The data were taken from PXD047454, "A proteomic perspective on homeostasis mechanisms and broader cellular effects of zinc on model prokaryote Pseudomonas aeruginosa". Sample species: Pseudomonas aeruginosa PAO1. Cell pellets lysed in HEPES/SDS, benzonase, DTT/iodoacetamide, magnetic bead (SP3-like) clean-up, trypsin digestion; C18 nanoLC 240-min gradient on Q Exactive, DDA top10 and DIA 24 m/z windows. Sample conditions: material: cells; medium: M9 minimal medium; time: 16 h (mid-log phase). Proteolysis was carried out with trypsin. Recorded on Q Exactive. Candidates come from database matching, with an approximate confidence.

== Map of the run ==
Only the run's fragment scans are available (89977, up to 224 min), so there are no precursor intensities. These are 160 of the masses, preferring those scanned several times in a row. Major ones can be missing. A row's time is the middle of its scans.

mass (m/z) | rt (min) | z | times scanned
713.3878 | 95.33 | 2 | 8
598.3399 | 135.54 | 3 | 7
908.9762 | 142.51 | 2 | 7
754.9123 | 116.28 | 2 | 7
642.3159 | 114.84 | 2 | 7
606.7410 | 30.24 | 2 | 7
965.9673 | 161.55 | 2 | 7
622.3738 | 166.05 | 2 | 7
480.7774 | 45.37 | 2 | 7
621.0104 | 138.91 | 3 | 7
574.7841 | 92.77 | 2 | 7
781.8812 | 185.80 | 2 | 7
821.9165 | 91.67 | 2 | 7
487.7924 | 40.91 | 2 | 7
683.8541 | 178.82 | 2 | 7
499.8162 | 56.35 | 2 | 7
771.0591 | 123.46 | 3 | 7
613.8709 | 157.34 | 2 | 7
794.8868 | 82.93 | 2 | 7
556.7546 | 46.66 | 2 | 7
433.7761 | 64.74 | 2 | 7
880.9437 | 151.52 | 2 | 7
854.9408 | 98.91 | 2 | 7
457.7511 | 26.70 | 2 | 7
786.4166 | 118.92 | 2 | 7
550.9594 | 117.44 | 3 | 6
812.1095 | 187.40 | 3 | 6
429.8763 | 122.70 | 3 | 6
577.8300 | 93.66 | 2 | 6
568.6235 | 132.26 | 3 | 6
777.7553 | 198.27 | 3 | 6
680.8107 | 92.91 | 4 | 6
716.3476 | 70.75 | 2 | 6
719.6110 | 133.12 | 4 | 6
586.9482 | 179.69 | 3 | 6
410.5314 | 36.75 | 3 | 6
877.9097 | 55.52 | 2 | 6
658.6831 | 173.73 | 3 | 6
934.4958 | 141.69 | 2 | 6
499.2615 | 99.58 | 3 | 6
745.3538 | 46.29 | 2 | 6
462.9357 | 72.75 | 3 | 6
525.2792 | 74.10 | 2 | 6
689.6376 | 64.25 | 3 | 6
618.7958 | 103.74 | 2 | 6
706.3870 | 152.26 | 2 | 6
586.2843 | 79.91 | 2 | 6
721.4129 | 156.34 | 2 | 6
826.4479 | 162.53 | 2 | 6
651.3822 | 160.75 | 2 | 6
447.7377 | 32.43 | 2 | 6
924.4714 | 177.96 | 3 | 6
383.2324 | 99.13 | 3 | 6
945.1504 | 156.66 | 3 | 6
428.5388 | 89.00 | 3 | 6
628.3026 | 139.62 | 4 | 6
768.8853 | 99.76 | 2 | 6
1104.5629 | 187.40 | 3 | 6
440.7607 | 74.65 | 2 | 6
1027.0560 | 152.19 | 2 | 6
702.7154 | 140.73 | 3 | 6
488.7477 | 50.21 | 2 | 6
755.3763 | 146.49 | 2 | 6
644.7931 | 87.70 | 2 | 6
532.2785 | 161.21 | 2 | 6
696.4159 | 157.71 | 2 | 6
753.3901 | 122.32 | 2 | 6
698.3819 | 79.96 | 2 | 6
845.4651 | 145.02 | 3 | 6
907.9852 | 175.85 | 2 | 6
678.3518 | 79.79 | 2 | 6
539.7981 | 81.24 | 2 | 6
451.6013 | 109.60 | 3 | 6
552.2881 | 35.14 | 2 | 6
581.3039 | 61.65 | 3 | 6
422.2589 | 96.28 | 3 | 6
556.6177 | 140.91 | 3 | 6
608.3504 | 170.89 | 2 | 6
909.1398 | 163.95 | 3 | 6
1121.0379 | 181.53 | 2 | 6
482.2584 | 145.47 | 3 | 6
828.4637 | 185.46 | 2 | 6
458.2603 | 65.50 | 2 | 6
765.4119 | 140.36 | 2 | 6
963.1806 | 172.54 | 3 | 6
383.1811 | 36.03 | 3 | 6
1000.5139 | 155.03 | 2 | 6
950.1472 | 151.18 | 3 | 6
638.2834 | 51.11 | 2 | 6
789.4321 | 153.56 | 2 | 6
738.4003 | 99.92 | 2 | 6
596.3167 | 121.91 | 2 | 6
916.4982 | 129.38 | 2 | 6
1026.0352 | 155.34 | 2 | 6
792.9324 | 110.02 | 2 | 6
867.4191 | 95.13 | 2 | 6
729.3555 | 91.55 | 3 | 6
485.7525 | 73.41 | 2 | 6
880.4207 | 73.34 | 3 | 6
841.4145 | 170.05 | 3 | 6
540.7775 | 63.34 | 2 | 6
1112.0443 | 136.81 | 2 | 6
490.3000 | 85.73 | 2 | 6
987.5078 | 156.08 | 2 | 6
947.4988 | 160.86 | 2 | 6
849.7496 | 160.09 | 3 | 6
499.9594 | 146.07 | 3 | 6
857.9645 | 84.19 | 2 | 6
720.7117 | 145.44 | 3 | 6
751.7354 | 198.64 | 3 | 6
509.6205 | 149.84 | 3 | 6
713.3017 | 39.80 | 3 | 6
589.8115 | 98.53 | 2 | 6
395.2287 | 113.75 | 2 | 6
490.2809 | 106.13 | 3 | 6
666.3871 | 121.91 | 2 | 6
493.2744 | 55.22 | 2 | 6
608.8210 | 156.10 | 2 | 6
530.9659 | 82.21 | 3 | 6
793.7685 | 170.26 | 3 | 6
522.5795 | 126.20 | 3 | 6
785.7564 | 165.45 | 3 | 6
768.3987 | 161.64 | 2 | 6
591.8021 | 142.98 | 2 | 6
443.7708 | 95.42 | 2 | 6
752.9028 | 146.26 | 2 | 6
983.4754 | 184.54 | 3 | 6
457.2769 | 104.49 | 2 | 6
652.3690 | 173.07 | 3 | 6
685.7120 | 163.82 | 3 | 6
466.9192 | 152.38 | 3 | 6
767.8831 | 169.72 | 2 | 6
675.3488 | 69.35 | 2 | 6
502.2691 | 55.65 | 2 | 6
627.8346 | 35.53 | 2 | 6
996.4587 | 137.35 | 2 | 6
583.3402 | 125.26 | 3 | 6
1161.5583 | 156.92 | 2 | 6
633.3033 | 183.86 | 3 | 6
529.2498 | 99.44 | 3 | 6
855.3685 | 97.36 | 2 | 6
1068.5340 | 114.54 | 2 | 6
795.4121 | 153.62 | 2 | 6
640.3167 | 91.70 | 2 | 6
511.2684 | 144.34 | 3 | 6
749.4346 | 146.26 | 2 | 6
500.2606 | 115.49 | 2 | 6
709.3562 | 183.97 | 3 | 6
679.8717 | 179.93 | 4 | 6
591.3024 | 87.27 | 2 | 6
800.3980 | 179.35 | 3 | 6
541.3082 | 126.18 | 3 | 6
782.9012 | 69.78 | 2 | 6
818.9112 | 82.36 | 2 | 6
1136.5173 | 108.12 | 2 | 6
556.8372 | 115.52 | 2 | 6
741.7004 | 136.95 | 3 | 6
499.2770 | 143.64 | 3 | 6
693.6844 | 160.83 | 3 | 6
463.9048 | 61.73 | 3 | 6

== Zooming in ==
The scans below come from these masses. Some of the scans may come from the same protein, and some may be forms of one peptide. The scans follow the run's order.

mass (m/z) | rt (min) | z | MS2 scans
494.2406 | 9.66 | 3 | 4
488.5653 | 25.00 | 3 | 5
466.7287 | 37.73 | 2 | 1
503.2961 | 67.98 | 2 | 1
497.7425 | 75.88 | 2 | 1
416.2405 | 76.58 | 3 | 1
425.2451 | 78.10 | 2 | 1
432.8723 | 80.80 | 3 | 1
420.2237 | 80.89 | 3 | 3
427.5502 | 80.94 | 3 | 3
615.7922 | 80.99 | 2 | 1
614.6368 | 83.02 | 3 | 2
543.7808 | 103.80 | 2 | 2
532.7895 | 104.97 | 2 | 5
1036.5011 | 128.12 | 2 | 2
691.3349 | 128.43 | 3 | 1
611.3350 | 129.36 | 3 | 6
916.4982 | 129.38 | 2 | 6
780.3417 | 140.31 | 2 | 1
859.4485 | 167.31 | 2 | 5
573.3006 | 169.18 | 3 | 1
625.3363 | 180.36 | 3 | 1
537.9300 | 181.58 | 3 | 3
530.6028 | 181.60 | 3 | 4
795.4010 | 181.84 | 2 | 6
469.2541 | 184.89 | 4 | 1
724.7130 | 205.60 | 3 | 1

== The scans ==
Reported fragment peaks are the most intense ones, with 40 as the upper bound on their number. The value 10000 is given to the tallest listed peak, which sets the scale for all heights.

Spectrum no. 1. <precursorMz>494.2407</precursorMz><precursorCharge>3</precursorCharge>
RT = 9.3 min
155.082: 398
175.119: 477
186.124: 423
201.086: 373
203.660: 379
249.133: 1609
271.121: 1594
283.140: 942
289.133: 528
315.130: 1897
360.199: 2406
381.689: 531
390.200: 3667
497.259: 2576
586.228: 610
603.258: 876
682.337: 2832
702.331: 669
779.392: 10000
Peak identities: {"155.082": "int. PG", "175.119": "y_1+", "201.086": "int. AE", "249.133": "y_4++", "271.121": "b_2-H2O+", "283.140": "int. PGQ", "289.133": "b_2+", "315.130": "int. AEN", "360.199": "y_3+", "381.689": "y_7-NH3++", "390.200": "y_7++", "497.259": "y_4+", "586.228": "b_5-NH3+", "603.258": "b_5+", "682.337": "y_6+", "702.331": "b_6+", "779.392": "y_7+"}
Match: C(+57.02)KAENVPGQHGQR - confident

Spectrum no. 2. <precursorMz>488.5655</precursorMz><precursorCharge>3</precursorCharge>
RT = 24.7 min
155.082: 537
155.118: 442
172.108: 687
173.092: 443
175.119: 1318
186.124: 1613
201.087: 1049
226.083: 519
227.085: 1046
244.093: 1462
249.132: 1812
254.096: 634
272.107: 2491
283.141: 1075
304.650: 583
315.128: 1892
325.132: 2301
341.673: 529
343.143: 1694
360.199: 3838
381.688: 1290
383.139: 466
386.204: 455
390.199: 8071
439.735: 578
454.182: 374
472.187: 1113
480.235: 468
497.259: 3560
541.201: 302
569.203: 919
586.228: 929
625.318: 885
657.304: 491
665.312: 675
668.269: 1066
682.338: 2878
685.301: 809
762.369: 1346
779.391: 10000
Compared with scan 1, the neutral mass is about 17.03 Da lighter. The peaks in common include scan 1's y_1+, y_3+, y_4+, y_4++, y_6+, y_7+ and y_7++. Shifted by that mass: scan 1's b_2+ to 272.107, b_5+ to 586.228, b_6+ to 685.301.
Peak identities: {"155.082": "int. PG", "173.092": "int. AE-CO", "175.119": "y_1+", "201.087": "int. AE", "226.083": "int. EN-H2O", "244.093": "int. EN", "249.132": "y_4++", "254.096": "b_2-H2O+", "272.107": "b_2+", "283.141": "int. PGQ", "304.650": "y_5-NH3++", "315.128": "int. AEN", "325.132": "b_3-H2O+", "341.673": "y_6++", "343.143": "b_3+", "360.199": "y_3+", "381.688": "y_7-NH3++", "390.199": "y_7++", "439.735": "y_8++", "472.187": "b_4+", "480.235": "y_4-NH3+", "497.259": "y_4+", "569.203": "b_5-NH3+", "586.228": "b_5+", "625.318": "y_5+", "657.304": "a_6+", "665.312": "y_6-NH3+", "668.269": "b_6-NH3+", "682.338": "y_6+", "685.301": "b_6+", "762.369": "y_7-NH3+", "779.391": "y_7+"}
Match: C(+39.99)KAENVPGQHGQR - leaning

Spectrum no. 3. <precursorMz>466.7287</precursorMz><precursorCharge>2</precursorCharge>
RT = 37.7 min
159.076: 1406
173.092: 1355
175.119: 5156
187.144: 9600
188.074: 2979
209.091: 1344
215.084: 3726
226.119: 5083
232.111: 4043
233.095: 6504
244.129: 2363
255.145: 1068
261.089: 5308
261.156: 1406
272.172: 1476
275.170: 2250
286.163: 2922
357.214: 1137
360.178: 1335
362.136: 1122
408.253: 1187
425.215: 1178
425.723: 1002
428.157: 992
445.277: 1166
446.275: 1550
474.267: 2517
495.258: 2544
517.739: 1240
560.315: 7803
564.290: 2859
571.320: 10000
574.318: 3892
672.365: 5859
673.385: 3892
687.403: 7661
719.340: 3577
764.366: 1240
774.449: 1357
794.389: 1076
Peak identities: {"175.119": "y_1+", "233.095": "a_2+", "255.145": "y_2-NH3+", "261.089": "b_2+", "272.172": "y_2+", "286.163": "y_5++", "362.136": "b_3+", "474.267": "y_4+", "571.320": "y_5+", "672.365": "y_6+"}
Match: METPTTPR - confident
Another precursor seems to contribute: DKLEGLGAK, 2+, precursor 465.77. Ions: b_2+ 244.129, y_3+ 275.170, b_3+ 357.214, y_5+ 445.277, y_6+ 574.318, y_7+ 687.403

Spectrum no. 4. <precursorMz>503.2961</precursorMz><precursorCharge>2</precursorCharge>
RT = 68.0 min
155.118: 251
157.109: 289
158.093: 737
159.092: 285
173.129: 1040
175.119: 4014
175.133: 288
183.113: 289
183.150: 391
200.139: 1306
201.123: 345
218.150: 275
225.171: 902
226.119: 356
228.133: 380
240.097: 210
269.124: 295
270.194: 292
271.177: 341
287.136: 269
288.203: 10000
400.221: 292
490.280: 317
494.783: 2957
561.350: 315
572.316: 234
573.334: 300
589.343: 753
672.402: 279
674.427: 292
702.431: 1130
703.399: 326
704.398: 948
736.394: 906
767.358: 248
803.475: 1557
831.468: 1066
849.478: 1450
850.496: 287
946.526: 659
Peak identities: {"157.109": "y_1-H2O+", "158.093": "y_1-NH3+", "175.119": "y_1+", "270.194": "b_2+", "287.136": "y_2-NH3+", "400.221": "y_3-NH3+", "490.280": "b_4+", "494.783": "parent-NH3++", "561.350": "a_5+", "572.316": "b_5-NH3+", "573.334": "y_5+", "589.343": "b_5+", "702.431": "b_6+", "736.394": "y_6+", "803.475": "a_7+", "831.468": "b_7+", "849.478": "y_7+"}
Match: RIYGVLER - confident

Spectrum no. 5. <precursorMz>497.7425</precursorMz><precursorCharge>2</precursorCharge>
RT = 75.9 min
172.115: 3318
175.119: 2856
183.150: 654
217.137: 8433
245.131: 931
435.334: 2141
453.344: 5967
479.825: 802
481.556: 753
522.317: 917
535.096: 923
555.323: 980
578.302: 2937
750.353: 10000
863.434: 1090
Peak identities: {"175.119": "y_1+", "217.137": "a_2+", "245.131": "b_2+", "578.302": "y_5+", "750.353": "y_7+", "863.434": "y_8+"}
Match: MIGDNAAFR - confident

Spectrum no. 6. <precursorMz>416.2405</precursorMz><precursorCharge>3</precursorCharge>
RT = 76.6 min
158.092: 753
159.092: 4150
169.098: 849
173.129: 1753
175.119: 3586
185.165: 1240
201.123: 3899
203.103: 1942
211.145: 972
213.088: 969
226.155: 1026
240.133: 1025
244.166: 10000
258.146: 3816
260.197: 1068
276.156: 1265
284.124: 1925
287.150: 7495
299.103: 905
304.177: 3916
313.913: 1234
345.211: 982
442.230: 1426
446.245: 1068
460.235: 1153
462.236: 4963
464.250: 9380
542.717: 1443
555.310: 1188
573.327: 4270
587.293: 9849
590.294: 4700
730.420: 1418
Peak identities: {"226.155": "y_2-H2O+", "244.166": "y_2+", "345.211": "y_3+", "442.230": "y_4-H2O+", "446.245": "b_4-H2O+", "460.235": "y_4+", "464.250": "b_4+", "555.310": "y_5-H2O+", "573.327": "y_5+"}
Match: KYTAPLLDTPK - confident

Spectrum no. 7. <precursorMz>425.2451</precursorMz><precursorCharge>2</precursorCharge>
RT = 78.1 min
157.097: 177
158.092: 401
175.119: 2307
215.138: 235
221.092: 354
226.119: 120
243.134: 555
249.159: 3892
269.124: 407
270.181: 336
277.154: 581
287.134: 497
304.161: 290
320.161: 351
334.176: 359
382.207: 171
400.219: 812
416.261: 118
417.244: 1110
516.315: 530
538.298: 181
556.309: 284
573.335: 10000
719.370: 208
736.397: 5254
Relative to scan 4, this peptide measures about 156.10 Da lighter. Shared peaks include that scan's y_1+, y_5+ and y_6+. Shifted by that mass: that scan's b_4+ to 334.176 (b_3+ here).
Peak identities: {"157.097": "int. GV", "158.092": "y_1-NH3+", "175.119": "y_1+", "215.138": "int. LE-CO", "221.092": "int. YG", "243.134": "int. LE", "249.159": "a_2+", "270.181": "int. GVL", "277.154": "b_2+", "287.134": "y_2-NH3+", "304.161": "y_2+", "320.161": "int. YGV", "334.176": "b_3+", "400.219": "y_3-NH3+", "417.244": "y_3+", "516.315": "y_4+", "556.309": "y_5-NH3+", "573.335": "y_5+", "719.370": "y_6-NH3+", "736.397": "y_6+"}
Match: IYGVLER - confident

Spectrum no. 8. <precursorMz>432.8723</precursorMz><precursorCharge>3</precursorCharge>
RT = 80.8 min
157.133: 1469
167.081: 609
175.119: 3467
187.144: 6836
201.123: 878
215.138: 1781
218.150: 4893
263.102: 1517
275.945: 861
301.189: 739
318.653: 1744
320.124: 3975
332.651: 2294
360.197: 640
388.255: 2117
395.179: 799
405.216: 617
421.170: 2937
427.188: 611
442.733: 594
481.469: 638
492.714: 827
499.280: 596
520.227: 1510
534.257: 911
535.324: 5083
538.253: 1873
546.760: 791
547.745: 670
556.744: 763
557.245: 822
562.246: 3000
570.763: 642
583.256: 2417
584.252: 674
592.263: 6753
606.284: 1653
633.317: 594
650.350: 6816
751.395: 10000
Peak identities: {"157.133": "a_2+", "175.119": "y_1+", "360.197": "y_3+", "395.179": "y_10+++", "492.714": "y_8++", "520.227": "y_4+", "547.745": "y_9-H2O++", "556.744": "y_9++", "557.245": "y_9++ M+1", "583.256": "y_10-H2O++", "592.263": "y_10++", "633.317": "y_5+"}
Match: IAQALELC(+57.02)GQR, carrying a calcium ion in place of two protons (+37.947 Da) at an undetermined site - fairly confident

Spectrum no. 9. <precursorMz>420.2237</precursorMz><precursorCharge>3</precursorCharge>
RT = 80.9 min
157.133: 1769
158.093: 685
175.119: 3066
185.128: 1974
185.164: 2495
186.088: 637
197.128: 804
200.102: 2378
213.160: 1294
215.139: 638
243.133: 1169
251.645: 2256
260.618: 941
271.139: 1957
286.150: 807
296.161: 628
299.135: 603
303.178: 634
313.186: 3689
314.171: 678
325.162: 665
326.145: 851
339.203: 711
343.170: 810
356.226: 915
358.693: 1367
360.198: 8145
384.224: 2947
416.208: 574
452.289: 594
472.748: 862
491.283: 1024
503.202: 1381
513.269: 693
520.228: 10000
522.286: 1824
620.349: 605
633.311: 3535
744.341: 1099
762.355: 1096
Relative to scan 8, the neutral mass is about 37.95 Da lighter. Shared peaks include that scan's y_1+, y_3+, y_4+ and y_5+.
Peak identities: {"157.133": "a_2+", "158.093": "y_1-NH3+", "175.119": "y_1+", "185.128": "b_2+", "186.088": "int. GQ", "200.102": "int. AQ", "215.139": "int. LE-CO", "243.133": "int. LE", "260.618": "y_4++", "271.139": "int. AQA", "286.150": "y_2-NH3+", "296.161": "b_3-NH3+", "303.178": "y_2+", "313.186": "b_3+", "314.171": "int. ALE", "343.170": "y_3-NH3+", "356.226": "a_4+", "360.198": "y_3+", "384.224": "b_4+", "503.202": "y_4-NH3+", "520.228": "y_4+", "633.311": "y_5+", "744.341": "y_6-H2O+", "762.355": "y_6+"}
Match: IAQALELC(+57.02)GQR - confident

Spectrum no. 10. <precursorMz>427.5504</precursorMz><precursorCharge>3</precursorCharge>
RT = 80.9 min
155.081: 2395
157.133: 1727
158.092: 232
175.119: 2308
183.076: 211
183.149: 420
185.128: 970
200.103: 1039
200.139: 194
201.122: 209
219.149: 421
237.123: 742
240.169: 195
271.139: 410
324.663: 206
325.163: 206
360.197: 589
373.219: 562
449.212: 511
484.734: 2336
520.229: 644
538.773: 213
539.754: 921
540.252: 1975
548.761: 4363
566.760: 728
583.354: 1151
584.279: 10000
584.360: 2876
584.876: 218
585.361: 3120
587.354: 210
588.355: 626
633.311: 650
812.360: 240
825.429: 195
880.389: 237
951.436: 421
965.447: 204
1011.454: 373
Against scan 9, this peptide measures about 21.98 Da heavier. Shared peaks include scan 9's b_2+, y_1+, y_3+, y_4+ and y_5+.
Peak identities: {"157.133": "a_2+", "158.092": "y_1-NH3+", "175.119": "y_1+", "185.128": "b_2+", "200.103": "int. AQ", "271.139": "int. AQA", "360.197": "y_3+", "449.212": "y_7++", "484.734": "y_8++", "520.229": "y_4+", "539.754": "y_9-H2O++", "540.252": "y_9-NH3++", "548.761": "y_9++", "584.279": "y_10++", "633.311": "y_5+", "880.389": "y_7-NH3+", "951.436": "y_8-NH3+"}
Match: IAQALELC(+57.02)GQR with a sodium ion in place of a proton (+21.982 Da) (unlocalised) - fairly confident

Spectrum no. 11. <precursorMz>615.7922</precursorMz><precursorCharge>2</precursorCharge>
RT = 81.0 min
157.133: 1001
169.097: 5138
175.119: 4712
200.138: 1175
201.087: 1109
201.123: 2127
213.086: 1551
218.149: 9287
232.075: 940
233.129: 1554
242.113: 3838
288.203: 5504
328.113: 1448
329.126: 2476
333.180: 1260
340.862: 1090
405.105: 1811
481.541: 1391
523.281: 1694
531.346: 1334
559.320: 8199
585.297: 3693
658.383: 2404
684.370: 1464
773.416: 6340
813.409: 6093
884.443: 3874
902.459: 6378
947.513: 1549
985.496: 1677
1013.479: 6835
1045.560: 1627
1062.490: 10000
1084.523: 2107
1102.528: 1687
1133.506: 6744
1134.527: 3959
Peak identities: {"169.097": "b_2+", "175.119": "y_1+", "201.087": "int. AE", "232.075": "int. AC(+57.02)", "288.203": "y_2+", "329.126": "b_3+", "405.105": "int. C(+57.02)ED", "559.320": "y_5+", "658.383": "y_6+", "773.416": "y_7+", "884.443": "y_8-H2O+", "902.459": "y_8+", "1062.490": "y_9+"}
Match: PAC(+57.02)EDVAAELR - confident

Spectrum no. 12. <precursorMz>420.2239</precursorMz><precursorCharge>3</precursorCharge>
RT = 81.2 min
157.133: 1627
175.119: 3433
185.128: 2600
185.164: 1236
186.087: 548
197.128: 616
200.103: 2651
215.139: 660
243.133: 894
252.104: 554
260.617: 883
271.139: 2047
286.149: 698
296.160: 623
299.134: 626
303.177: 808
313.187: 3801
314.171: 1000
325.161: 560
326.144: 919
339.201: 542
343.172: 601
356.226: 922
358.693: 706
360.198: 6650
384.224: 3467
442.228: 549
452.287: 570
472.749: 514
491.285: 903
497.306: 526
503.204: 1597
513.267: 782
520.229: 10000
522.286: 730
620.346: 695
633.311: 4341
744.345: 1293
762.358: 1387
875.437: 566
Same precursor as scan 9 and at about the same time. Shared peaks include scan 9's b_4+, y_1+, y_2+, y_3+, y_4+, y_4++, y_5+ and y_6+.
Peak identities: {"157.133": "a_2+", "175.119": "y_1+", "185.128": "b_2+", "186.087": "int. GQ", "200.103": "int. AQ", "215.139": "int. LE-CO", "243.133": "int. LE", "252.104": "y_4-NH3++", "260.617": "y_4++", "271.139": "int. AQA", "286.149": "y_2-NH3+", "296.160": "b_3-NH3+", "303.177": "y_2+", "313.187": "b_3+", "314.171": "int. ALE", "343.172": "y_3-NH3+", "356.226": "a_4+", "360.198": "y_3+", "384.224": "b_4+", "442.228": "int. QALE", "497.306": "b_5+", "503.204": "y_4-NH3+", "520.229": "y_4+", "633.311": "y_5+", "744.345": "y_6-H2O+", "762.358": "y_6+", "875.437": "y_7+"}
Match: IAQALELC(+57.02)GQR - confident

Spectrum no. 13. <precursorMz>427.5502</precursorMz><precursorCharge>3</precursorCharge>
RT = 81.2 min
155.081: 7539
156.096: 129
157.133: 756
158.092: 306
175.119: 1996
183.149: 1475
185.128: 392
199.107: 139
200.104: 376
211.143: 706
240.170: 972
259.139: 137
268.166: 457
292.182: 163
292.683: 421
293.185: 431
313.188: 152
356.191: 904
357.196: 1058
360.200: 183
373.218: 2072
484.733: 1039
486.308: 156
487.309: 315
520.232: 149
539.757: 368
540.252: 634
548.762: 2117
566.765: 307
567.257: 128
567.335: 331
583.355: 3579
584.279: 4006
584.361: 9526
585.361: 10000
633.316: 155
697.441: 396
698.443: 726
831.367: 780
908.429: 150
Same precursor as scan 10 and at about the same time. Shared peaks include that scan's b_2+, y_1+, y_3+, y_4+, y_5+, y_8++, y_9++ and y_10++.
Peak identities: {"157.133": "a_2+", "158.092": "y_1-NH3+", "175.119": "y_1+", "185.128": "b_2+", "313.188": "b_3+", "360.200": "y_3+", "484.733": "y_8++", "520.232": "y_4+", "539.757": "y_9-H2O++", "540.252": "y_9-NH3++", "548.762": "y_9++", "584.279": "y_10++", "633.316": "y_5+"}
Match: IAQALELC(+57.02)GQR, carrying a sodium ion in place of a proton (+21.982 Da) at an undetermined site - fairly confident

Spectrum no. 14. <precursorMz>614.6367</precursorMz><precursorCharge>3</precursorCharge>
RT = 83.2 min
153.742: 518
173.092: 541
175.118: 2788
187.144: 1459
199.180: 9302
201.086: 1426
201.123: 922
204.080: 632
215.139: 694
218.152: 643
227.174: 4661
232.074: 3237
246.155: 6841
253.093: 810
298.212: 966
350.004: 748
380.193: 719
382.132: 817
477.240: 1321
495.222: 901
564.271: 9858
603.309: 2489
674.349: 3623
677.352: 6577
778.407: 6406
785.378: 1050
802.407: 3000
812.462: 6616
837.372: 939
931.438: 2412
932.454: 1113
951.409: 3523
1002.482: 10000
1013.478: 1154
Peak identities: {"175.118": "y_1+", "215.139": "a_2+", "380.193": "b_3+", "382.132": "int. EHD", "477.240": "y_4+", "495.222": "b_4+", "564.271": "y_5+", "674.349": "y_12++", "677.352": "y_6+", "778.407": "y_7+", "837.372": "b_7+", "951.409": "b_8+"}
Match: IEHDLNDNLTLSNSTR - confident

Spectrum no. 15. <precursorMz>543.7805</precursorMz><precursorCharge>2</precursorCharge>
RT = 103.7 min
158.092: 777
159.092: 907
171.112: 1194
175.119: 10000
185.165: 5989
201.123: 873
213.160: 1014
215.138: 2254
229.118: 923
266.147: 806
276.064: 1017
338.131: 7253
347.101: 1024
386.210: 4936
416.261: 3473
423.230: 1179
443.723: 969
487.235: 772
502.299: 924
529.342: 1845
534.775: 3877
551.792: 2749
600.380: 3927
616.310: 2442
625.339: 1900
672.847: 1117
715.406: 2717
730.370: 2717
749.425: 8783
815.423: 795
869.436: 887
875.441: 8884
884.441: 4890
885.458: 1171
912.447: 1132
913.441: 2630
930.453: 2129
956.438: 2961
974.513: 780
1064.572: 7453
Peak identities: {"158.092": "y_1-NH3+", "175.119": "y_1+", "201.123": "b_2+", "338.131": "b_3+", "416.261": "y_3+", "443.723": "y_7++", "487.235": "y_8++", "529.342": "y_4+", "534.775": "parent-H2O++", "749.425": "y_6+", "884.441": "a_8+", "912.447": "b_8+", "956.438": "y_8-NH3+"}
Match: LSDYGLQLR and a sodium ion in place of a proton (+21.982 Da), position not fixed by the fragments - fairly confident

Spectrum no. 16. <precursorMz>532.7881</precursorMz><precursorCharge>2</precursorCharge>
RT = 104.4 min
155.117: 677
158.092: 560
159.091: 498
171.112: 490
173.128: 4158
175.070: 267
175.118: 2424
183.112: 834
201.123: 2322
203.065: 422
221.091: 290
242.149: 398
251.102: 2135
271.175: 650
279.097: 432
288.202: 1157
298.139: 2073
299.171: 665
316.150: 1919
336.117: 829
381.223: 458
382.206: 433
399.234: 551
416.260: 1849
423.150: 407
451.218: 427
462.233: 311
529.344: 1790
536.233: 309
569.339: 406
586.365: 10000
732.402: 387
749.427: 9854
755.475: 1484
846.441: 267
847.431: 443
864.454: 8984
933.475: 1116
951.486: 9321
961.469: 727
Against scan 15, this peptide measures about 21.98 Da lighter. Recurring here: scan 15's b_2+, y_1+, y_3+, y_4+ and y_6+. Moved by the same mass: that scan's b_3+ to 316.150.
Peak identities: {"158.092": "y_1-NH3+", "171.112": "int. GL", "173.128": "a_2+", "175.070": "int. SD-CO", "175.118": "y_1+", "183.112": "b_2-H2O+", "201.123": "b_2+", "203.065": "int. SD", "221.091": "int. YG", "242.149": "int. LQ", "251.102": "int. DY-CO", "271.175": "y_2-NH3+", "279.097": "int. DY", "288.202": "y_2+", "298.139": "b_3-H2O+", "299.171": "int. GLQ", "316.150": "b_3+", "336.117": "int. DYG", "399.234": "y_3-NH3+", "416.260": "y_3+", "423.150": "int. SDYG", "462.233": "int. YGLQ", "529.344": "y_4+", "536.233": "b_5+", "569.339": "y_5-NH3+", "586.365": "y_5+", "732.402": "y_6-NH3+", "749.427": "y_6+", "846.441": "y_7-H2O+", "847.431": "y_7-NH3+", "864.454": "y_7+", "933.475": "y_8-H2O+", "951.486": "y_8+"}
Match: LSDYGLQLR - confident

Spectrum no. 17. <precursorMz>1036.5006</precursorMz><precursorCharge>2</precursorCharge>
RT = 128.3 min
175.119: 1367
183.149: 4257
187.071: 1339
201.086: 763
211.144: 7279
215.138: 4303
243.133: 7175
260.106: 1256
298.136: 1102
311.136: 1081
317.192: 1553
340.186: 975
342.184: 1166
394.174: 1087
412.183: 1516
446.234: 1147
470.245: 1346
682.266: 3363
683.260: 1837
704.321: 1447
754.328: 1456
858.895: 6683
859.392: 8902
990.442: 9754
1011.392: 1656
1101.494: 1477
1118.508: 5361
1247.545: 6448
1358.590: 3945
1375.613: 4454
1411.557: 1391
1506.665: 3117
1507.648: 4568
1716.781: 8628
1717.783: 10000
Peak identities: {"175.119": "y_1+", "183.149": "int. IP-CO", "201.086": "int. EA", "211.144": "int. IP", "215.138": "a_2+", "243.133": "b_2+", "260.106": "int. MQ", "317.192": "y_3+", "342.184": "int. PLM", "446.234": "y_4+", "470.245": "int. PLMQ", "704.321": "y_6+", "858.895": "y_15++", "859.392": "y_15++ M+1", "990.442": "y_9+", "1101.494": "y_10-NH3+", "1118.508": "y_10+", "1247.545": "y_11+", "1358.590": "y_12-NH3+", "1375.613": "y_12+", "1506.665": "y_13+", "1716.781": "y_15+", "1717.783": "y_15+ M+1"}
Match: ELIPLMQEQGTQEEEAAR - confident

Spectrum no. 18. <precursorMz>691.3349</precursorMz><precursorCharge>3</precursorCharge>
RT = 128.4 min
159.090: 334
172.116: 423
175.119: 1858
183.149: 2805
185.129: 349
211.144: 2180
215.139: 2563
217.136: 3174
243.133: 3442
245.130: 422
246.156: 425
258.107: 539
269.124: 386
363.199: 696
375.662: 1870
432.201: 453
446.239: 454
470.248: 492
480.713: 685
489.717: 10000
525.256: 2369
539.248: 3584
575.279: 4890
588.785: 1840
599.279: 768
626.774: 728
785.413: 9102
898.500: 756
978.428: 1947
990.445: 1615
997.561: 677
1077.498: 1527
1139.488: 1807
Same neutral mass as scan 17, at another charge and at about the same time. Shared peaks include scan 17's b_2+, y_1+, y_4+ and y_9+.
Peak identities: {"175.119": "y_1+", "215.139": "a_2+", "243.133": "b_2+", "246.156": "y_2+", "446.239": "y_4+", "575.279": "y_5+", "990.445": "y_9+"}
Match: ELIPLMQEQGTQEEEAAR - fairly confident
Another precursor seems to contribute: ERPDHDIDVVIPIPDTSR, 3+, precursor 692.02. Ions: y_3+ 363.199, y_7+ 785.413, y_8+ 898.500, b_8+ 978.428, y_9+ 997.561, b_9+ 1077.498

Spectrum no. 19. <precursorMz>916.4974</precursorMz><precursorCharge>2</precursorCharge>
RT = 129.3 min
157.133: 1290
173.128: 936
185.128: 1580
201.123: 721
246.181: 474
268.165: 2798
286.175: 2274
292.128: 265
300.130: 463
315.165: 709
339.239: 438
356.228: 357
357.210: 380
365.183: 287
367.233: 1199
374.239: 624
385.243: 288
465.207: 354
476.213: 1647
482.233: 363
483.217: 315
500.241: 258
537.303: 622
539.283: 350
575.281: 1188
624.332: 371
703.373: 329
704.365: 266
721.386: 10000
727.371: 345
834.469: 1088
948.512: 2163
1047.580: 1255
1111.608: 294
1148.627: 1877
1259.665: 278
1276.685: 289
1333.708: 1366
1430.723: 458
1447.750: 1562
Peak identities: {"157.133": "a_2+", "173.128": "int. TV-CO", "185.128": "b_2+", "201.123": "int. TV", "246.181": "y_2+", "268.165": "b_3-H2O+", "286.175": "b_3+", "292.128": "int. YQ", "300.130": "int. NGQ", "315.165": "int. TVN", "356.228": "y_3-H2O+", "357.210": "y_3-NH3+", "367.233": "b_4-H2O+", "374.239": "y_3+", "385.243": "b_4+", "476.213": "int. PSYQ", "537.303": "y_4+", "539.283": "b_6-NH3+", "575.281": "int. PSYQV", "624.332": "y_5+", "703.373": "y_6-H2O+", "704.365": "y_6-NH3+", "721.386": "y_6+", "834.469": "y_7+", "948.512": "y_8+", "1047.580": "y_9+", "1111.608": "b_11+", "1148.627": "y_10+", "1259.665": "y_11-NH3+", "1276.685": "y_11+", "1333.708": "y_12+", "1430.723": "y_13-NH3+", "1447.750": "y_13+"}
Match: AITVNGQTVNIPSYQVK - confident

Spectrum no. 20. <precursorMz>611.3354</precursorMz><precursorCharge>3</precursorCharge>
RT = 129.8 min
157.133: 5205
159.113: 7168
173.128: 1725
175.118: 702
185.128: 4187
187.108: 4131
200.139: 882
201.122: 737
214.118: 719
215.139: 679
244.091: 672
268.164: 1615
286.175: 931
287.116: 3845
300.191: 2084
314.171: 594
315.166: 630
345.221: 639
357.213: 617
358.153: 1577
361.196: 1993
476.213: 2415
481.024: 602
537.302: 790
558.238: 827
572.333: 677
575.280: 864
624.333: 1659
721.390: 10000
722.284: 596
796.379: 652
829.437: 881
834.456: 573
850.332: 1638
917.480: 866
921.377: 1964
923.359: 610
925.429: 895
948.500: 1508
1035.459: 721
The same neutral mass as scan 19, in a different charge state. Recurring here: scan 19's b_2+, b_3+, y_4+, y_5+, y_6+, y_7+ and y_8+.
Peak identities: {"157.133": "a_2+", "173.128": "int. TV-CO", "185.128": "b_2+", "201.122": "int. TV", "214.118": "int. VN", "215.139": "int. IT", "268.164": "b_3-H2O+", "286.175": "b_3+", "315.166": "int. TVN", "357.213": "y_3-NH3+", "361.196": "y_6++", "476.213": "int. PSYQ", "537.302": "y_4+", "575.280": "int. PSYQV", "624.333": "y_5+", "721.390": "y_6+", "834.456": "y_7+", "948.500": "y_8+"}
Match: AITVNGQTVNIPSYQVK - fairly confident

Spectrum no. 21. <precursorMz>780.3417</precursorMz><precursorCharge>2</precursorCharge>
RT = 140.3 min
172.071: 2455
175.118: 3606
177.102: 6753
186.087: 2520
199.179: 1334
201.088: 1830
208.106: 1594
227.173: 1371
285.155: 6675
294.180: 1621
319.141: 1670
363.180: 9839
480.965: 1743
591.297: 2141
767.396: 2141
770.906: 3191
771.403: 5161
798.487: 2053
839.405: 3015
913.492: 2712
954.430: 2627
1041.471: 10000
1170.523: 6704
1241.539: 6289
Peak identities: {"175.118": "y_1+", "177.102": "a_2+", "186.087": "int. NA", "201.088": "int. AE", "319.141": "b_3+", "363.180": "y_3+", "591.297": "y_5+", "839.405": "y_7+", "954.430": "y_8+", "1041.471": "y_9+", "1170.523": "y_10+", "1241.539": "y_11+"}
Match: GFNAESDTFLDGMR - confident

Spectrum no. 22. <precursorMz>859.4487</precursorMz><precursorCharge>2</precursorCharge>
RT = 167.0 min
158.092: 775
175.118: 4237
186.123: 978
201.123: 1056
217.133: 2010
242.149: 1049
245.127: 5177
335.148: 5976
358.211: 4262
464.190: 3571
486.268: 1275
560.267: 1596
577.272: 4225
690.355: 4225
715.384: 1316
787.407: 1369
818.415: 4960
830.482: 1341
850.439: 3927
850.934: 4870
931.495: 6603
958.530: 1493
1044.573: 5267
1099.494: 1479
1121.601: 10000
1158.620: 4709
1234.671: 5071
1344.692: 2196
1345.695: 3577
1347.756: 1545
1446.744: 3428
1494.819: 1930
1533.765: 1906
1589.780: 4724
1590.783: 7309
Peak identities: {"158.092": "y_1-NH3+", "175.118": "y_1+", "186.123": "b_2+", "242.149": "int. LQ", "335.148": "y_2+", "464.190": "y_3+", "560.267": "b_6+", "577.272": "y_4+", "690.355": "y_5+", "787.407": "b_8+", "818.415": "y_6+", "850.439": "parent-H2O++", "850.934": "parent-NH3++", "931.495": "y_7+", "1044.573": "y_8+", "1158.620": "y_9+", "1344.692": "y_11+", "1345.695": "y_11+ M+1", "1589.780": "y_14+", "1590.783": "y_14+ M+1"}
Match: KGSTGENLLQLLEC(+57.02)R - confident

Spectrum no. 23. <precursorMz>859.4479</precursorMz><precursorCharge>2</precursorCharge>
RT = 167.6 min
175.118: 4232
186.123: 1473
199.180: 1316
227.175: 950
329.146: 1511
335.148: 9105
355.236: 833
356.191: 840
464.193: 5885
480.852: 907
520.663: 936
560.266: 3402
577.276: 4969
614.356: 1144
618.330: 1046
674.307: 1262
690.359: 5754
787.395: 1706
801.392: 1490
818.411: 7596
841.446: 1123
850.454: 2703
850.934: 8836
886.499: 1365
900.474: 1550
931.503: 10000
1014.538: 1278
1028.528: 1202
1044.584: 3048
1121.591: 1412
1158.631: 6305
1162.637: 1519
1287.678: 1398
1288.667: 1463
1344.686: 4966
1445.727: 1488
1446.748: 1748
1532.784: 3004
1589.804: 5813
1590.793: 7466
Same precursor as scan 22. Shared peaks include that scan's y_4+, y_5+, y_6+, y_7+, y_8+, y_9+, y_11+ and y_14+.
Peak identities: {"175.118": "y_1+", "186.123": "b_2+", "199.180": "int. LL-CO", "227.175": "int. LL", "329.146": "b_7-NH3++", "335.148": "y_2+", "355.236": "int. LLQ", "356.191": "b_4-H2O+", "464.193": "y_3+", "560.266": "b_6+", "577.276": "y_4+", "674.307": "b_7+", "690.359": "y_5+", "787.395": "b_8+", "801.392": "y_6-NH3+", "818.411": "y_6+", "850.454": "parent-H2O++", "850.934": "parent-NH3++", "900.474": "b_9+", "931.503": "y_7+", "1028.528": "b_10+", "1044.584": "y_8+", "1158.631": "y_9+", "1287.678": "y_10+", "1344.686": "y_11+", "1445.727": "y_12+", "1532.784": "y_13+", "1589.804": "y_14+"}
Match: KGSTGENLLQLLEC(+57.02)R - confident

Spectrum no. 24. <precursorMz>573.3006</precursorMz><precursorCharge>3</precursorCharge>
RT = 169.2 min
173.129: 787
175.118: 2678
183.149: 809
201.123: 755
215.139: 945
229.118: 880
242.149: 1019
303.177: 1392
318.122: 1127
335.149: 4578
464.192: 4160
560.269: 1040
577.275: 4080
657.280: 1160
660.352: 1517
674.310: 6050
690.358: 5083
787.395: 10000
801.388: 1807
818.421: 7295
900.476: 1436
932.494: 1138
Same neutral mass as scan 23, at another charge, but 2 min later. Shared peaks include scan 23's b_8+, b_9+, y_1+, y_2+, y_3+, y_4+, y_5+ and y_6+.
Peak identities: {"175.118": "y_1+", "242.149": "int. LQ", "318.122": "y_2-NH3+", "335.149": "y_2+", "464.192": "y_3+", "560.269": "b_6+", "577.275": "y_4+", "657.280": "b_7-NH3+", "674.310": "b_7+", "690.358": "y_5+", "787.395": "b_8+", "801.388": "y_6-NH3+", "818.421": "y_6+", "900.476": "b_9+"}
Match: KGSTGENLLQLLEC(+57.02)R - confident

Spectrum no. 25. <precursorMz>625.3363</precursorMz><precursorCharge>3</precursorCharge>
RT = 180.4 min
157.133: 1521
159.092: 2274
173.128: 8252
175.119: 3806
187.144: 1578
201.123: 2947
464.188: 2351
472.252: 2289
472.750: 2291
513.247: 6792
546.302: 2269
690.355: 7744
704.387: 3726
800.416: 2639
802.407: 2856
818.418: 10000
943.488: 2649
Relative to scan 22, the neutral mass is about 156.10 Da heavier. Shared peaks include that scan's y_1+, y_3+, y_5+ and y_6+.
Peak identities: {"175.119": "y_1+", "464.188": "y_3+", "472.252": "b_9++", "472.750": "b_9++ M+1", "690.355": "y_5+", "800.416": "y_6-H2O+", "818.418": "y_6+", "943.488": "b_9+"}
Match: RKGSTGENLLQLLEC(+57.02)R - fairly confident

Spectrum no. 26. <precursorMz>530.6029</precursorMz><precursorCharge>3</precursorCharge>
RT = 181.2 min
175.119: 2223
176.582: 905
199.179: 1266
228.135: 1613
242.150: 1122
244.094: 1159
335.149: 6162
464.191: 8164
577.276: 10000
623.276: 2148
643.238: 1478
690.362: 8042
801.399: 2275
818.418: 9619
Compared with scan 24, the neutral mass is about 128.09 Da lighter. Shared peaks include that scan's y_1+, y_2+, y_3+, y_4+, y_5+ and y_6+.
Peak identities: {"175.119": "y_1+", "228.135": "int. NL", "242.150": "int. LQ", "244.094": "int. EN", "335.149": "y_2+", "464.191": "y_3+", "577.276": "y_4+", "690.362": "y_5+", "801.399": "y_6-NH3+", "818.418": "y_6+"}
Match: GSTGENLLQLLEC(+57.02)R - fairly confident

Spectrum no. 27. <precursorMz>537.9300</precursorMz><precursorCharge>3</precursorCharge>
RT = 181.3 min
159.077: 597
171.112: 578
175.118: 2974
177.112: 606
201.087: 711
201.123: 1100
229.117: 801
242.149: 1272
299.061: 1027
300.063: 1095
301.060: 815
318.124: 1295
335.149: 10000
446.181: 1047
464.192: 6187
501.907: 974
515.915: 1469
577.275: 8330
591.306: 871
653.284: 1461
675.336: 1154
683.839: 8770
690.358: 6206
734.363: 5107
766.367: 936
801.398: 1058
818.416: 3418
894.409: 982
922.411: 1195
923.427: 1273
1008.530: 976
Compared with scan 26, the neutral mass is about 21.98 Da heavier. Recurring here: scan 26's y_1+, y_2+, y_3+, y_4+, y_5+ and y_6+.
Peak identities: {"159.077": "int. TG", "175.118": "y_1+", "242.149": "int. LQ", "318.124": "y_2-NH3+", "335.149": "y_2+", "446.181": "y_3-H2O+", "464.192": "y_3+", "577.275": "y_4+", "683.839": "y_11++", "690.358": "y_5+", "734.363": "y_12++", "818.416": "y_6+"}
Match: GSTGENLLQLLEC(+57.02)R with a sodium ion in place of a proton (+21.982 Da) (unlocalised) - fairly confident

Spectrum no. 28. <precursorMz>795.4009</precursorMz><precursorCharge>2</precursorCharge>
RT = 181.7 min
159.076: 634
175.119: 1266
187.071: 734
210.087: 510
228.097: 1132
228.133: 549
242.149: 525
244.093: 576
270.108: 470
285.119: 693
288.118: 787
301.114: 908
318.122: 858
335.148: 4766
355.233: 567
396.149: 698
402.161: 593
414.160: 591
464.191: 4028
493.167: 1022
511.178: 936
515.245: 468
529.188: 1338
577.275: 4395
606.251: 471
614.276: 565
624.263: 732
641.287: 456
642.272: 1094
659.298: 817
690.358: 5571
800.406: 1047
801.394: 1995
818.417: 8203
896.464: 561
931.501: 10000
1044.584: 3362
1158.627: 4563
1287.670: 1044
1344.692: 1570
The same neutral mass as scan 26, in a different charge state. Recurring here: scan 26's y_1+, y_2+, y_3+, y_4+, y_5+ and y_6+.
Peak identities: {"159.076": "int. TG", "175.119": "y_1+", "187.071": "int. GE", "228.097": "b_3-H2O+", "228.133": "int. NL", "242.149": "int. LQ", "244.093": "int. EN", "270.108": "int. TGE-H2O", "285.119": "b_4-H2O+", "288.118": "int. TGE", "301.114": "int. GEN", "318.122": "y_2-NH3+", "335.148": "y_2+", "355.233": "int. LLQ", "402.161": "int. TGEN", "414.160": "b_5-H2O+", "464.191": "y_3+", "529.188": "b_6-NH3+", "577.275": "y_4+", "641.287": "b_7-H2O+", "642.272": "b_7-NH3+", "659.298": "b_7+", "690.358": "y_5+", "800.406": "y_6-H2O+", "801.394": "y_6-NH3+", "818.417": "y_6+", "931.501": "y_7+", "1044.584": "y_8+", "1158.627": "y_9+", "1287.670": "y_10+", "1344.692": "y_11+"}
Match: GSTGENLLQLLEC(+57.02)R - confident

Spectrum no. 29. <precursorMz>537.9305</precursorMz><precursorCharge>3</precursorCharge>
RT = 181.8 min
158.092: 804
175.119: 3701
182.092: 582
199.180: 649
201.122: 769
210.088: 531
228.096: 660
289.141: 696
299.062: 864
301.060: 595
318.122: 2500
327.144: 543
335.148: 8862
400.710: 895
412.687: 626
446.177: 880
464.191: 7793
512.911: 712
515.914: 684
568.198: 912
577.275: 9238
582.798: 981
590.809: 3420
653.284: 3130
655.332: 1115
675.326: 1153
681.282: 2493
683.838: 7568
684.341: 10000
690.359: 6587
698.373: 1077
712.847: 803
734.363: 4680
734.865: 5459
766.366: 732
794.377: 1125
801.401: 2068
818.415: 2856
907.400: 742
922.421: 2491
The same precursor as scan 27. The peaks in common include that scan's y_1+, y_2+, y_3+, y_4+, y_5+, y_6+, y_11++ and y_12++.
Peak identities: {"158.092": "y_1-NH3+", "175.119": "y_1+", "228.096": "b_3-H2O+", "289.141": "y_4++", "318.122": "y_2-NH3+", "335.148": "y_2+", "400.710": "y_6-H2O++", "446.177": "y_3-H2O+", "464.191": "y_3+", "568.198": "b_6+", "577.275": "y_4+", "653.284": "a_7+", "655.332": "y_10++", "675.326": "y_11-NH3++", "681.282": "b_7+", "683.838": "y_11++", "684.341": "y_11++ M+1", "690.359": "y_5+", "734.363": "y_12++", "734.865": "y_12++ M+1", "818.415": "y_6+", "922.421": "b_9+"}
Match: GSTGENLLQLLEC(+57.02)R + a sodium ion in place of a proton (+21.982 Da) (site open) - fairly confident

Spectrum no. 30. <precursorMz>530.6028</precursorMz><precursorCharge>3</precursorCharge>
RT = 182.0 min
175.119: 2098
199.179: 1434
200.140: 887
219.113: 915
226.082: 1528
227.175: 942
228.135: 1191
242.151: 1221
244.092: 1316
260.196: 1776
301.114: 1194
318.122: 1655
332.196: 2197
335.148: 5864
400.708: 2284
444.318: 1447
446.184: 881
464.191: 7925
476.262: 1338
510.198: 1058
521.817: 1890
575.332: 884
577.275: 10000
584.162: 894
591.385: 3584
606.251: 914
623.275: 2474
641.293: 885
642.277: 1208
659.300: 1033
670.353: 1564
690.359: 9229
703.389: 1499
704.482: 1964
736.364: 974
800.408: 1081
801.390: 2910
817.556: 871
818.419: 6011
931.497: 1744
The same precursor as scan 26. Recurring here: scan 26's y_1+, y_2+, y_3+, y_4+, y_5+ and y_6+.
Peak identities: {"175.119": "y_1+", "199.179": "int. LL-CO", "200.140": "int. NL-CO", "226.082": "int. EN-H2O", "227.175": "int. LL", "228.135": "int. NL", "242.151": "int. LQ", "244.092": "int. EN", "301.114": "int. GEN", "318.122": "y_2-NH3+", "335.148": "y_2+", "400.708": "y_6-H2O++", "446.184": "y_3-H2O+", "464.191": "y_3+", "577.275": "y_4+", "641.293": "b_7-H2O+", "642.277": "b_7-NH3+", "659.300": "b_7+", "690.359": "y_5+", "800.408": "y_6-H2O+", "801.390": "y_6-NH3+", "818.419": "y_6+", "931.497": "y_7+"}
Match: GSTGENLLQLLEC(+57.02)R - confident

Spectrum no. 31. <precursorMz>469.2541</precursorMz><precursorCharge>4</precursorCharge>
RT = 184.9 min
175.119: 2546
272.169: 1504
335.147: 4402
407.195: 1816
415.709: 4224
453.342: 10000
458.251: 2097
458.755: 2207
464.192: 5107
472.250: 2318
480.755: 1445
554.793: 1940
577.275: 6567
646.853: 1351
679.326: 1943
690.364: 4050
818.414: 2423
Same neutral mass as scan 25, in a different charge state, but 5 min later. The peaks in common include scan 25's b_9++, y_1+, y_3+, y_5+ and y_6+.
Peak identities: {"175.119": "y_1+", "335.147": "y_2+", "407.195": "b_8-NH3++", "415.709": "b_8++", "464.192": "y_3+", "472.250": "b_9++", "577.275": "y_4+", "690.364": "y_5+", "818.414": "y_6+"}
Match: RKGSTGENLLQLLEC(+57.02)R - confident

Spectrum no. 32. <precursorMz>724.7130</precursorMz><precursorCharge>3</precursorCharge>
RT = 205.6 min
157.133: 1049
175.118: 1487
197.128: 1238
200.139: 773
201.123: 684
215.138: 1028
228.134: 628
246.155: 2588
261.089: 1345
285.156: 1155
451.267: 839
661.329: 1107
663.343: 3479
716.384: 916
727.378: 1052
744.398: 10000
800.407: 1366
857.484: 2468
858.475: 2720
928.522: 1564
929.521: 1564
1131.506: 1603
Peak identities: -
Match: not identified

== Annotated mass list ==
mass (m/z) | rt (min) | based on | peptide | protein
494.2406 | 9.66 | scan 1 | C(+57.02)KAENVPGQHGQR | rpsD
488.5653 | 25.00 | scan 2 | C(+39.99)KAENVPGQHGQR (uncertain) | rpsD, if the peptide is right
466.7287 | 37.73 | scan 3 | METPTTPR | Probable choline transporter (Q9HTR3)
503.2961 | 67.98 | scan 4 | RIYGVLER | rpsD
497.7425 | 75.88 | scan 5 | MIGDNAAFR | piuA
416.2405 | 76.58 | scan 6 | KYTAPLLDTPK | piuA
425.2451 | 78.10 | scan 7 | IYGVLER | rpsD
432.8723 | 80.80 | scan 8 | IAQALELC(+57.02)GQR, carrying a calcium ion in place of two protons (+37.947 Da) at an undetermined site | rpsD
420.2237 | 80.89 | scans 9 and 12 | IAQALELC(+57.02)GQR | rpsD
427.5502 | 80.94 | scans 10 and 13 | IAQALELC(+57.02)GQR with a sodium ion in place of a proton (+21.982 Da) (unlocalised) | rpsD
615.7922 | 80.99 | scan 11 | PAC(+57.02)EDVAAELR | Probable choline transporter (Q9HTR3)
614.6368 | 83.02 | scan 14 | IEHDLNDNLTLSNSTR | piuA
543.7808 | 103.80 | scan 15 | LSDYGLQLR with a sodium ion in place of a proton (+21.982 Da); the site is not settled | rpsD
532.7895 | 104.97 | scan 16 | LSDYGLQLR | rpsD
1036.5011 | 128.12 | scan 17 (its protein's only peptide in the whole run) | ELIPLMQEQGTQEEEAAR | cysW (rests on one peptide)
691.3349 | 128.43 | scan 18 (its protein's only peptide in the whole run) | ELIPLMQEQGTQEEEAAR | cysW (rests on one peptide)
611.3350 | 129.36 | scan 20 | AITVNGQTVNIPSYQVK | rpsD
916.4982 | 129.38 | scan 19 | AITVNGQTVNIPSYQVK | rpsD
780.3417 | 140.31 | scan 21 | GFNAESDTFLDGMR | piuA
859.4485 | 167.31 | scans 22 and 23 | KGSTGENLLQLLEC(+57.02)R | rpsD
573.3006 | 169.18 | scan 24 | KGSTGENLLQLLEC(+57.02)R | rpsD
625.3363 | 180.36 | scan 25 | RKGSTGENLLQLLEC(+57.02)R | rpsD
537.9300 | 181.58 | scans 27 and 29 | GSTGENLLQLLEC(+57.02)R, carrying a sodium ion in place of a proton (+21.982 Da) at an undetermined site | rpsD
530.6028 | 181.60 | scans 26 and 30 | GSTGENLLQLLEC(+57.02)R | rpsD
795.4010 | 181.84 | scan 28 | GSTGENLLQLLEC(+57.02)R | rpsD
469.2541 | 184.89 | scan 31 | RKGSTGENLLQLLEC(+57.02)R | rpsD
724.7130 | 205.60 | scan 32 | unlabelled | -

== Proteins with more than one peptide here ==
- Scans 1, 4, 7, 8, 9, 10, 12, 13, 15, 16, 19, 20, 22, 23, 24, 25, 26, 27, 28, 29, 30 and 31: 9 peptides of Small ribosomal subunit protein uS4 (rpsD, O52759). These scans cover residues 32-44, 48-56, 63-70, 82-97, 122-138 and 155-165 of its 206 residues. Scan 2 may belong here too.
- Scans 3 and 11: 2 peptides of Probable choline transporter (PA5291, Q9HTR3). These scans cover residues 1-8 and 552-562 of its 661 residues.
- Scans 5, 6, 14 and 21: 4 peptides of Probable TonB-dependent siderophore receptor PiuA (piuA, G3XCY8). These scans cover residues 75-85, 132-145, 214-222 and 319-334 of its 753 residues.